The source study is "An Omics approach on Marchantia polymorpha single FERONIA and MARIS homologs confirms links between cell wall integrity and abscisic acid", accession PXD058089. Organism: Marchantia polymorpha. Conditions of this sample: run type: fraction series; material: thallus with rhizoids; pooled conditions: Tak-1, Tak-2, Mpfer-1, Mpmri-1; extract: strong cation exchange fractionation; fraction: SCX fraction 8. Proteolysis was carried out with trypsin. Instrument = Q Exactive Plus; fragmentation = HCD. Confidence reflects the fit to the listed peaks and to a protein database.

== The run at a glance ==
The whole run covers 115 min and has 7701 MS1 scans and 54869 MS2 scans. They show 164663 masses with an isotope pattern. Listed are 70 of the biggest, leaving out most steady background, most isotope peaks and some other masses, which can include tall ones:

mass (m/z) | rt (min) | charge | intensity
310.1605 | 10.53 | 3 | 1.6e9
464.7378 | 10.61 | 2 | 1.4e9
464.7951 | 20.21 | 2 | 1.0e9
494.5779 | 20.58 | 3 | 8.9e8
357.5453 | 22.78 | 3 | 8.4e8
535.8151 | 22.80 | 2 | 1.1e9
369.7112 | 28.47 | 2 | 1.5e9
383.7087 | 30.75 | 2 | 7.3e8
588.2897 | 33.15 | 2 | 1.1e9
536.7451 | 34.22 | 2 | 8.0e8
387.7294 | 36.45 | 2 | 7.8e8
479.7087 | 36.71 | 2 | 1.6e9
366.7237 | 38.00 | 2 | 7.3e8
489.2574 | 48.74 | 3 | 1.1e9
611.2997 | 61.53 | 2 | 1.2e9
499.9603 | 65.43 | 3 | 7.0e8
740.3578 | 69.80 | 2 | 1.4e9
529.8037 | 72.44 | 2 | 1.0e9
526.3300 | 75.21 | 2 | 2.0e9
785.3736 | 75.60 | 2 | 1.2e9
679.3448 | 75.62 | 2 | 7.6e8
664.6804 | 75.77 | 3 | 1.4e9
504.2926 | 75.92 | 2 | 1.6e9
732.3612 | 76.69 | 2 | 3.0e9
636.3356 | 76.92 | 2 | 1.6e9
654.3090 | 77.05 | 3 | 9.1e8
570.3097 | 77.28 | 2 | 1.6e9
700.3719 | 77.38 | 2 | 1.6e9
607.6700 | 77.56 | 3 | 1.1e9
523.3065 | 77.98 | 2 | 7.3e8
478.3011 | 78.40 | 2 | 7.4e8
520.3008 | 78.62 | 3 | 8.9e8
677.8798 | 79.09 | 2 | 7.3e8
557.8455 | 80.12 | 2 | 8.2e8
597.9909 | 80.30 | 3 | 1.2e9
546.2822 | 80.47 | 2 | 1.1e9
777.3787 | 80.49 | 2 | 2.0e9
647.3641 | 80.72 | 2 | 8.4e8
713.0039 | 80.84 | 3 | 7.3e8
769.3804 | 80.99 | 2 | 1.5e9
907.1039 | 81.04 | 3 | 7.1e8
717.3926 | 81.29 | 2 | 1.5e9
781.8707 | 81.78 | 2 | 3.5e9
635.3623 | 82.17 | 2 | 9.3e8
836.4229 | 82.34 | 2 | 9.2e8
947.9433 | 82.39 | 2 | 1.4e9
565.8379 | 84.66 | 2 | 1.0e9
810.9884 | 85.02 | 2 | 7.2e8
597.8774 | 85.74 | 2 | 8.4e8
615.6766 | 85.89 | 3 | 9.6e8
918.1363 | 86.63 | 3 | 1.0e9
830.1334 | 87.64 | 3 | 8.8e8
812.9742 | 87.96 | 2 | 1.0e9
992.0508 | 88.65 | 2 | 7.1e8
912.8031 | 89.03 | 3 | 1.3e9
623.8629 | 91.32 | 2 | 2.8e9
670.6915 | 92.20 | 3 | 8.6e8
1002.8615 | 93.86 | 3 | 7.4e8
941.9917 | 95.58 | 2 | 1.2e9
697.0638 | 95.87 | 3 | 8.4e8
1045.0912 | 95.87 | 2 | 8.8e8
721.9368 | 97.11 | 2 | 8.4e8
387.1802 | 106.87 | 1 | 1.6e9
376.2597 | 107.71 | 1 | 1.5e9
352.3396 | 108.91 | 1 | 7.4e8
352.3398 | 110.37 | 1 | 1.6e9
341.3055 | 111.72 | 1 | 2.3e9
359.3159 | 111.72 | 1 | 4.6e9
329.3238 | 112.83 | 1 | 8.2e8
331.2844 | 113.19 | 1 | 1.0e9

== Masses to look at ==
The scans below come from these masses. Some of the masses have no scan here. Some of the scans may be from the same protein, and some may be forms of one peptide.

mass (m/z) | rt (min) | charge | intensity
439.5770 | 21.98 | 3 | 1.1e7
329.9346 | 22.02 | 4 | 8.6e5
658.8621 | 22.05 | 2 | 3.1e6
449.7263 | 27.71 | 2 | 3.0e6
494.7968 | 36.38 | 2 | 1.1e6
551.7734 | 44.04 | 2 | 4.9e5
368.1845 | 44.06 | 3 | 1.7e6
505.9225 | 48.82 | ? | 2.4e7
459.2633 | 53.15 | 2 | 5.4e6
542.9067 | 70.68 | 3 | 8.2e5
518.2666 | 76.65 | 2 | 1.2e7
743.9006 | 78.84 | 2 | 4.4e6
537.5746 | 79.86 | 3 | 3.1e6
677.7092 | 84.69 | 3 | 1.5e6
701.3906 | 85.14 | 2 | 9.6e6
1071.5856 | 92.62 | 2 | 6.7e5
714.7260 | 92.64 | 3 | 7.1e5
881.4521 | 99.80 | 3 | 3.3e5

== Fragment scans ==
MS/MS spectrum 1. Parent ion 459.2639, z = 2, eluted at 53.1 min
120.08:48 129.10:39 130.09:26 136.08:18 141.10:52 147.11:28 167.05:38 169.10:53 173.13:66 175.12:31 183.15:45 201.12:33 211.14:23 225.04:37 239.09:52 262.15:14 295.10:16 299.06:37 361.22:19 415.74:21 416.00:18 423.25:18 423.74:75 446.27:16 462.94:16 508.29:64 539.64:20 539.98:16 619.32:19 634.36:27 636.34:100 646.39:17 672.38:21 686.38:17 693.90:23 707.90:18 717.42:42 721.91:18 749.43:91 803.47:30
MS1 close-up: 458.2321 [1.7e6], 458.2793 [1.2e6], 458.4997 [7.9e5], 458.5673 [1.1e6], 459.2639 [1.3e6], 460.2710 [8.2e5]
Proposed peptide: APLQFVSR
Estimated probability: 99%
Fragment assignments: 636.34 = y5, 749.43 = y6, 423.74 = y7 2+, 508.29 = y4, 169.10 = b2, 141.10 = a2, 120.08 = immonium F, 183.15 = internal PL-CO, 175.12 = y1, 211.14 = internal PL, 619.32 = y5-NH3, 361.22 = y3, 262.15 = y2

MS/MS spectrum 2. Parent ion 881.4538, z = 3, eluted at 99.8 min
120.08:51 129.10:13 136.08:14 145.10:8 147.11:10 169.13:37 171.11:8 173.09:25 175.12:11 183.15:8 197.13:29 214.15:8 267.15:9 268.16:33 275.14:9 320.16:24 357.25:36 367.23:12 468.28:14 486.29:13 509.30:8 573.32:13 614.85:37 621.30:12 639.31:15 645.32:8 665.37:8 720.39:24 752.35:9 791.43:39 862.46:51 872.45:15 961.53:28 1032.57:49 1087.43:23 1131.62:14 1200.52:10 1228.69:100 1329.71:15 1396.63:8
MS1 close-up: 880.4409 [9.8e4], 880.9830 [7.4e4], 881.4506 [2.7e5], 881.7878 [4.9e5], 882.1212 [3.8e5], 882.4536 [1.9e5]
Proposed peptide: TAFFTAMSDDLLTPVAVAAFSEPLK
Estimated probability: 99%
Fragment assignments: 1228.69 = y12, 120.08 = immonium F, 862.46 = y8, 1032.57 = y10, 791.43 = y7, 169.13 = internal PV-CO, 614.85 = y12 2+, 357.25 = y3, 268.16 = internal PVA, 197.13 = internal PV, 961.53 = y9, 173.09 = b2, 720.39 = y6, 320.16 = b3, 1087.43 = b10, 639.31 = b6, 468.28 = y4-H2O, 1131.62 = y11, 486.29 = y4, 129.10 = y1-H2O, 573.32 = y5, 367.23 = internal PVAV, 621.30 = b6-H2O, 1200.52 = b11, 147.11 = y1, 752.35 = b7-H2O, 509.30 = internal PVAVAA, 665.37 = y13 2+, 1396.63 = b13-H2O, 171.11 = internal VA, 145.10 = a2

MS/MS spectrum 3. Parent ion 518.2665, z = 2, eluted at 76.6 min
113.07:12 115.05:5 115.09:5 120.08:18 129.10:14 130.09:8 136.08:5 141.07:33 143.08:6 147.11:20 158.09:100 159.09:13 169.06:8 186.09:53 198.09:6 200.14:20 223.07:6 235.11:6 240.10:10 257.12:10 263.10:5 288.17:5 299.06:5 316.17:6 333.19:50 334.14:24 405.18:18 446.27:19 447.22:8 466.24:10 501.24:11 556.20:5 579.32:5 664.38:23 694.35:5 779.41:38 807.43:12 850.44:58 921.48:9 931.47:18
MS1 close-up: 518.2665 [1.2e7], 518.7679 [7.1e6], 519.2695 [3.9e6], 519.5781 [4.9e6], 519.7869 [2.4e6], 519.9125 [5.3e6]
Proposed peptide: NAADFALWK
Estimated probability: 99%
Fragment assignments: 158.09 = a2, 850.44 = y7, 186.09 = b2, 333.19 = y2, 779.41 = y6, 334.14 = internal ADF, 664.38 = y5, 147.11 = y1, 446.27 = y3, 120.08 = immonium F, 405.18 = internal AADF, 129.10 = y1-H2O, 159.09 = immonium W, 257.12 = b3, 240.10 = b3-NH3, 921.48 = y8, 447.22 = internal DFAL, 130.09 = y1-NH3, 169.06 = b2-NH3, 143.08 = internal AA, 235.11 = internal DF-CO, 316.17 = y2-NH3, 115.09 = internal AA-CO, 263.10 = internal DF

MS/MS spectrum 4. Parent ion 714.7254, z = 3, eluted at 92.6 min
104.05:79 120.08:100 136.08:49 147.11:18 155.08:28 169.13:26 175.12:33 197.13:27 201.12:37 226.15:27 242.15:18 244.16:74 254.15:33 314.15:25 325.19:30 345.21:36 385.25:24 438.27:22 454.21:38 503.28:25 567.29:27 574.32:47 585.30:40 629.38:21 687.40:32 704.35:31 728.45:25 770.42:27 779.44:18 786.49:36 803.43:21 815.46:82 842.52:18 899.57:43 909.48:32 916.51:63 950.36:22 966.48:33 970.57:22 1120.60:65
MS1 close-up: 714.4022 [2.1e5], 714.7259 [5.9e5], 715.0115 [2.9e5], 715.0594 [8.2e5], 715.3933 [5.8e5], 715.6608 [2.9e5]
Proposed peptide: LSMPGVPVAGIGFTGALASATPK
Estimated probability: 99%
Fragment assignments: 120.08 = immonium F, 815.46 = y9, 104.05 = immonium M, 244.16 = y2, 1120.60 = y12, 916.51 = y10, 574.32 = y6, 585.30 = b6, 201.12 = b2, 345.21 = y3, 254.15 = internal PGV, 909.48 = b10, 687.40 = y7, 325.19 = internal PVAG, 155.08 = internal PG, 226.15 = y2-H2O, 567.29 = b6-H2O, 770.42 = y17-H2O 2+, 197.13 = internal VP, 169.13 = internal VP-CO, 503.28 = y5, 314.15 = b3-H2O, 438.27 = internal PVAGI, 147.11 = y1, 242.15 = internal AGI, 779.44 = y17 2+

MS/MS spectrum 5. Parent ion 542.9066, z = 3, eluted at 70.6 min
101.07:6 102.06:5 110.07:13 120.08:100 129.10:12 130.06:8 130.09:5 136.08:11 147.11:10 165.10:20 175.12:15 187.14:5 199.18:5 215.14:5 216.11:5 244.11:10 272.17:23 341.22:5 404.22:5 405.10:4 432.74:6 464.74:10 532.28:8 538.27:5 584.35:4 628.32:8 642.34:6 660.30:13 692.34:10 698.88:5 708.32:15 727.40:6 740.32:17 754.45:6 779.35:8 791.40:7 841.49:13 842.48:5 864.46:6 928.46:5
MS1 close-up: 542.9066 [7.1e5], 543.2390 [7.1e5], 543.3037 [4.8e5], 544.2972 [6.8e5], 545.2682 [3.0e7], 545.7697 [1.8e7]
Proposed peptide: FC[+57.0215]DEFHVDM[+15.9949]AALR
Estimated probability: 99%
Fragment assignments: 120.08 = immonium F, 740.32 = y12 2+, 175.12 = y1, 708.32 = y12-CH4SO 2+, 110.07 = immonium H, 660.30 = y11 2+, 464.74 = y8 2+, 692.34 = y6, 791.40 = y7, 727.40 = y7-CH4SO, 864.46 = y8-CH4SO, 432.74 = y8-CH4SO 2+, 928.46 = y8, 102.06 = immonium E, 538.27 = y9 2+, 405.10 = internal C[+57.0215]DE

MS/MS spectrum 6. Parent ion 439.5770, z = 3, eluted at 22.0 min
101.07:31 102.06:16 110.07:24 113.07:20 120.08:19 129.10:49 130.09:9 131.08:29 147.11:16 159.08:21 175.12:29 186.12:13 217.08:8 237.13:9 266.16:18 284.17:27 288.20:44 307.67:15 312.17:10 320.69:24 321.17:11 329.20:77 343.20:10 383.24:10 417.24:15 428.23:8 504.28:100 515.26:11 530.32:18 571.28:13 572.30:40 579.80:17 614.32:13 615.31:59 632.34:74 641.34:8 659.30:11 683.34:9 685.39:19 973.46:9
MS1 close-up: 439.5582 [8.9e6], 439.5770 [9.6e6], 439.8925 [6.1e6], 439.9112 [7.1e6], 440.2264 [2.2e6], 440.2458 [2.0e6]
Proposed peptide: KKDEALQSELR
Estimated probability: 99%
Fragment assignments: 504.28 = y4, 632.34 = y5, 615.31 = y5-NH3, 129.10 = b2 2+, 288.20 = y2, 572.30 = b5, 101.07 = immonium Q, 175.12 = y1, 685.39 = b6, 102.06 = immonium E, 307.67 = y5-H2O 2+, 417.24 = y3, 614.32 = y5-H2O, 343.20 = b6 2+, 217.08 = internal SE

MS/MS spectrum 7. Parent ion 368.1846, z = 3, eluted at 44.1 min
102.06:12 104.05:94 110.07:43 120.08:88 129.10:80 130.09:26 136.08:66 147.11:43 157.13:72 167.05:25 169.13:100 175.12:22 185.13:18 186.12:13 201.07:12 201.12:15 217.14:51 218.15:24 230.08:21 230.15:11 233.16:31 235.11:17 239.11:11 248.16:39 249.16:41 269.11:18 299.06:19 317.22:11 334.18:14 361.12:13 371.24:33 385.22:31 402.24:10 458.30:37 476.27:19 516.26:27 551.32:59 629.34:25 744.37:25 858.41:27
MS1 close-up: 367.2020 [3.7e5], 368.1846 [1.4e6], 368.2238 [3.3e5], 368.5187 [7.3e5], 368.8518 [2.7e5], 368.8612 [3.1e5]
Proposed peptide: LMNDLMHTK
Estimated probability: 99%
Fragment assignments: 104.05 = immonium M, 129.10 = y1-H2O, 217.14 = a2, 110.07 = immonium H, 147.11 = y1, 248.16 = y2, 385.22 = y3, 858.41 = y7, 516.26 = y4, 130.09 = y1-NH3, 629.34 = y5, 744.37 = y6, 361.12 = internal MND, 230.15 = y2-H2O

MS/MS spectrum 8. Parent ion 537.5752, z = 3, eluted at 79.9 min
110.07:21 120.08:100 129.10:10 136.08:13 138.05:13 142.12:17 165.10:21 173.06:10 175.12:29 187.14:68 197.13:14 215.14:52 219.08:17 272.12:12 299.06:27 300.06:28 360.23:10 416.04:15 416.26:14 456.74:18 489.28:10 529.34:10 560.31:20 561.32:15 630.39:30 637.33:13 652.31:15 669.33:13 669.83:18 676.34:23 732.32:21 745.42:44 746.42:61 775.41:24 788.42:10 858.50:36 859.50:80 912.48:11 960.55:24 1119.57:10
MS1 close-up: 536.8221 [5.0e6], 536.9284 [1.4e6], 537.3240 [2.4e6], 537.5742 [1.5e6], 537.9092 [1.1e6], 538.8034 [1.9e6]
Compared with scan 5, this peptide measures about 15.99 Da lighter. Shared peaks include scan 5's y1. Shifted by that mass, divided by the ion's charge: scan 5's y6 to 676.34, y7 to 775.41, y8 to 912.48, y8 2+ to 456.74, y11 2+ to 652.31.
Proposed peptide: FC[+57.0215]DEFHVDMAALR
Estimated probability: 99%
Fragment assignments: 120.08 = immonium F, 175.12 = y1, 775.41 = y7, 676.34 = y6, 110.07 = immonium H, 732.32 = y12 2+, 456.74 = y8 2+, 652.31 = y11 2+, 561.32 = y5, 912.48 = y8
Probable co-eluting peptide: LTIDTLLQR/2 at m/z 536.82, with 215.14 = b2, 416.26 = y3, 529.34 = y4, 630.39 = y5, 745.42 = y6, 858.50 = y7

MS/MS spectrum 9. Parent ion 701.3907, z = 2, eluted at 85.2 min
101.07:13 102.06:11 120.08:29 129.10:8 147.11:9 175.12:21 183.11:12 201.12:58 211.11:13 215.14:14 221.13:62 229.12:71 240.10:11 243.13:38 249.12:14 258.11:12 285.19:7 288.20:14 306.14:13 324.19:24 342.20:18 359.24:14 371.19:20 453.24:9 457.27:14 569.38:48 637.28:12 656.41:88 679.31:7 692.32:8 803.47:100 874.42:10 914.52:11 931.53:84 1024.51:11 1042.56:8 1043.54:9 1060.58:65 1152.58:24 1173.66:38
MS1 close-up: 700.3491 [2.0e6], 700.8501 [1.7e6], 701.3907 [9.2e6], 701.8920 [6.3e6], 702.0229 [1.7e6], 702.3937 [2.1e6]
Proposed peptide: EVLEQFSPLALR
Estimated probability: 99%
Fragment assignments: 803.47 = y7, 656.41 = y6, 931.53 = y8, 229.12 = b2, 1060.58 = y9, 201.12 = a2, 569.38 = y5, 243.13 = internal LE, 1173.66 = y10, 120.08 = immonium F, 324.19 = b3-H2O, 175.12 = y1, 371.19 = internal LEQ, 342.20 = b3, 359.24 = y3, 457.27 = y8-H2O 2+, 215.14 = internal LE-CO, 288.20 = y2, 101.07 = immonium Q, 211.11 = b2-H2O, 258.11 = internal EQ, 102.06 = a1, 914.52 = y8-NH3, 240.10 = internal EQ-H2O, 453.24 = b4-H2O, 1043.54 = b9, 1042.56 = y9-H2O

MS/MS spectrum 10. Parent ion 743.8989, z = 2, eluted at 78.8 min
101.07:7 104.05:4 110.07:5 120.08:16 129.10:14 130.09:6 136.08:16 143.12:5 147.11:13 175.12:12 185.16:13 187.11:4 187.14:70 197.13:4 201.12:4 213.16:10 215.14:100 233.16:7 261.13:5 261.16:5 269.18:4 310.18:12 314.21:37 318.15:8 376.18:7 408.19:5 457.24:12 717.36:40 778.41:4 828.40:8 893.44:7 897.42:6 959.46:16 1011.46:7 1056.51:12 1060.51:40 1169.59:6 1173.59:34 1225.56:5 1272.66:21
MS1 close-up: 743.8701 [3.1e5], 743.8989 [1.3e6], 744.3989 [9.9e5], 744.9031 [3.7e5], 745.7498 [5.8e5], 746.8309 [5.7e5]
Proposed peptide: TLVLTNQPYFYK
Estimated probability: 99%
Fragment assignments: 215.14 = b2, 187.14 = a2, 717.36 = y5, 1060.51 = y8, 314.21 = b3, 1173.59 = y9, 1272.66 = y10, 959.46 = y7, 120.08 = immonium F, 136.08 = immonium Y, 129.10 = y1-H2O, 147.11 = y1, 185.16 = internal LV-CO, 310.18 = y2, 457.24 = y3, 213.16 = internal LV, 828.40 = y6-NH3, 101.07 = immonium Q, 130.09 = y1-NH3, 408.19 = internal PYF, 197.13 = b2-H2O

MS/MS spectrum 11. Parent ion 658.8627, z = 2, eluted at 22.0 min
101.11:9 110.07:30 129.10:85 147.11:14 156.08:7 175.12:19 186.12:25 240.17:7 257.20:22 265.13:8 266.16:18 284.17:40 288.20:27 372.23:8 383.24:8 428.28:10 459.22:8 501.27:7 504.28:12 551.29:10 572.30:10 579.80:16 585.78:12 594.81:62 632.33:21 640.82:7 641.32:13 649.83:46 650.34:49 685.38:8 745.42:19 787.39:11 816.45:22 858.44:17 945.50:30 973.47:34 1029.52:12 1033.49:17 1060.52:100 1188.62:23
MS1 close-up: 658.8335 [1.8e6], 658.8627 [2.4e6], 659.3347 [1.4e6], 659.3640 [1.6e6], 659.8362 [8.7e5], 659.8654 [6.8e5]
The same neutral mass as scan 6, at another charge and at about the same time. The peaks in common include scan 6's b5, b6, y1, y2, y4 and y5.
Proposed peptide: KKDEALQSELR
Estimated probability: 99%
Fragment assignments: 1060.52 = y9, 594.81 = y10 2+, 650.34 = p-NH3 2+, 945.50 = y8, 288.20 = y2, 1188.62 = y10, 816.45 = y7, 257.20 = b2, 632.33 = y5, 175.12 = y1, 745.42 = y6, 504.28 = y4, 1029.52 = b9, 572.30 = b5, 101.11 = a1, 372.23 = b3, 685.38 = b6, 240.17 = b2-NH3, 501.27 = b4
Probable co-eluting peptide: GTGKDAEQFVHK/2 at m/z 658.83, with 147.11 = y1, 284.17 = y2, 383.24 = y3, 858.44 = y7, 973.47 = y8, 1033.49 = b10

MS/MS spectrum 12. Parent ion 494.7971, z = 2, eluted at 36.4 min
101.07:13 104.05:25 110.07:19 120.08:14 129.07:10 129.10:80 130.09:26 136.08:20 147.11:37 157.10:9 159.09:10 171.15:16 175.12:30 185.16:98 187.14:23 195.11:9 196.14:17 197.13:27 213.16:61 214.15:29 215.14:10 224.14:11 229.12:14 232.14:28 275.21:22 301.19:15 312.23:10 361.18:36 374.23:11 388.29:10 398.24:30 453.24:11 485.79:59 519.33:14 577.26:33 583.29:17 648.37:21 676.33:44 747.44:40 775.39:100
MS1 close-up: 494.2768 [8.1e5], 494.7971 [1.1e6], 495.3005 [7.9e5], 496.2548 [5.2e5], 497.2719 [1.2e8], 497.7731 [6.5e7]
Proposed peptide: QIVEMIKK
Estimated probability: 99%
Fragment assignments: 129.10 = y1-H2O, 485.79 = p-H2O 2+, 747.44 = y6, 147.11 = y1, 214.15 = a2, 130.09 = y1-NH3, 104.05 = immonium M, 275.21 = y2, 648.37 = y5, 583.29 = b5-H2O, 519.33 = y4, 101.07 = a1, 224.14 = b2-H2O, 374.23 = y6 2+, 453.24 = b4-NH3, 388.29 = y3

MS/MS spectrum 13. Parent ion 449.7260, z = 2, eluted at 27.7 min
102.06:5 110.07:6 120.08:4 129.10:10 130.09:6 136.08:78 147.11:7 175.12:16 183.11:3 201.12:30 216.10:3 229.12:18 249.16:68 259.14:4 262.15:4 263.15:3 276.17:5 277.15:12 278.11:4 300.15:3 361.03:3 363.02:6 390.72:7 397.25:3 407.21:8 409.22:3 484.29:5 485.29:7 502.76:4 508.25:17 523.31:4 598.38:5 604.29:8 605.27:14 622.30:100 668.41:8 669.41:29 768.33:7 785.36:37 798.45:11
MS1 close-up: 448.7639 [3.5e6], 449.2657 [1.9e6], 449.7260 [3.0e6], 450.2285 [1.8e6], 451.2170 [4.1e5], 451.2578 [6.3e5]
Proposed peptide: LYNTMTR
Estimated probability: 99%
Fragment assignments: 622.30 = y5, 136.08 = immonium Y, 249.16 = a2, 785.36 = y6, 508.25 = y4, 175.12 = y1, 605.27 = b5-H2O, 277.15 = b2, 604.29 = y5-H2O, 407.21 = y3, 768.33 = y6-NH3, 276.17 = y2, 278.11 = internal YN, 216.10 = internal NT
Probable co-eluting peptide: VEALSHLK/2 at m/z 448.76, with 147.11 = y1, 229.12 = b2, 300.15 = b3, 397.25 = y3, 484.29 = y4, 668.41 = y6

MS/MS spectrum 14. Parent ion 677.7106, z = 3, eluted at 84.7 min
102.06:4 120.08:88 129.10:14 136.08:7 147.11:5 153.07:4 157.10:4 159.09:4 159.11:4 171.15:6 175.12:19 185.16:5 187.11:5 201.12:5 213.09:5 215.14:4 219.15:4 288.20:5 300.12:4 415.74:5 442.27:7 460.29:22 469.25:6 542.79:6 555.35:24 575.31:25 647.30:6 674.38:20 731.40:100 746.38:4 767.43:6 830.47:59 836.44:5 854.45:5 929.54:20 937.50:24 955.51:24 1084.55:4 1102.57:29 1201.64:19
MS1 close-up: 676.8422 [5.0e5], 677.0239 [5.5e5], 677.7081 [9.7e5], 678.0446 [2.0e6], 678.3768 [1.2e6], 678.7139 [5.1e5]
Proposed peptide: KAELLPDSTFVVGVDTAIR
Estimated probability: 99%
Fragment assignments: 731.40 = y7, 120.08 = immonium F, 830.47 = y8, 1102.57 = b10, 575.31 = y5, 937.50 = b9-H2O, 955.51 = b9, 555.35 = b5, 674.38 = y6, 929.54 = y9, 175.12 = y1, 1201.64 = b11, 129.10 = internal VG-CO, 442.27 = b4, 767.43 = b7, 542.79 = b10-H2O 2+, 647.30 = internal PDSTFV, 469.25 = b9-H2O 2+, 213.09 = internal PD, 288.20 = y2, 415.74 = y8 2+, 836.44 = b8-H2O, 157.10 = internal VG, 102.06 = immonium E, 300.12 = internal PDS

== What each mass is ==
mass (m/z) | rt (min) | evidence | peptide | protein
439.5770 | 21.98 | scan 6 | KKDEALQSELR | cysteine--tRNA ligase (A0A176WH81)
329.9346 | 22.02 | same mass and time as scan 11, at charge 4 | KKDEALQSELR | cysteine--tRNA ligase (A0A176WH81)
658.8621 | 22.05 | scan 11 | KKDEALQSELR | cysteine--tRNA ligase (A0A176WH81)
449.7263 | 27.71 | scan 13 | LYNTMTR | cysteine--tRNA ligase (A0A176WH81)
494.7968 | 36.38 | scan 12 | QIVEMIKK | cysteine--tRNA ligase (A0A176WH81)
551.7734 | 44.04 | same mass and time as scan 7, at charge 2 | LMNDLMHTK | cysteine--tRNA ligase (A0A176WH81)
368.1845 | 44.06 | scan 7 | LMNDLMHTK | cysteine--tRNA ligase (A0A176WH81)
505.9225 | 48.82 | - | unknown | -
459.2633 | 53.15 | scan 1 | APLQFVSR | Cytidyltransferase-like domain-containing protein (A0AAF6B4N3)
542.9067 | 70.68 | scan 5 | FC[+57.0215]DEFHVDM[+15.9949]AALR | cysteine--tRNA ligase (A0A176WH81)
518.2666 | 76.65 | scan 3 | NAADFALWK | cysteine--tRNA ligase (A0A176WH81)
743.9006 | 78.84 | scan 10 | TLVLTNQPYFYK | Cytidyltransferase-like domain-containing protein (A0AAF6B4N3)
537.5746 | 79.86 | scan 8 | FC[+57.0215]DEFHVDMAALR | cysteine--tRNA ligase (A0A176WH81)
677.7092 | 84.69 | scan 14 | KAELLPDSTFVVGVDTAIR | Cytidyltransferase-like domain-containing protein (A0AAF6B4N3)
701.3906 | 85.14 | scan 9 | EVLEQFSPLALR | cysteine--tRNA ligase (A0A176WH81)
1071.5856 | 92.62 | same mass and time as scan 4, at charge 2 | LSMPGVPVAGIGFTGALASATPK | Cytidyltransferase-like domain-containing protein (A0AAF6B4N3)
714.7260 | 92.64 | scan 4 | LSMPGVPVAGIGFTGALASATPK | Cytidyltransferase-like domain-containing protein (A0AAF6B4N3)
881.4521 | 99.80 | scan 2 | TAFFTAMSDDLLTPVAVAAFSEPLK | cysteine--tRNA ligase (A0A176WH81)

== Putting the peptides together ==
- Scans 1, 4, 10 and 14: 4 peptides of Cytidyltransferase-like domain-containing protein (Mp_3g25380, A0AAF6B4N3). These scans cover residues 63-70, 87-109 and 277-307 of its 386 residues.
- Scans 2, 3, 5, 6, 7, 8, 9, 11, 12 and 13: 8 peptides of cysteine--tRNA ligase (AXG93_3228s1250, A0A176WH81). These scans cover residues 97-114, 196-208, 224-231, 281-289, 383-394 and 457-490 of its 616 residues.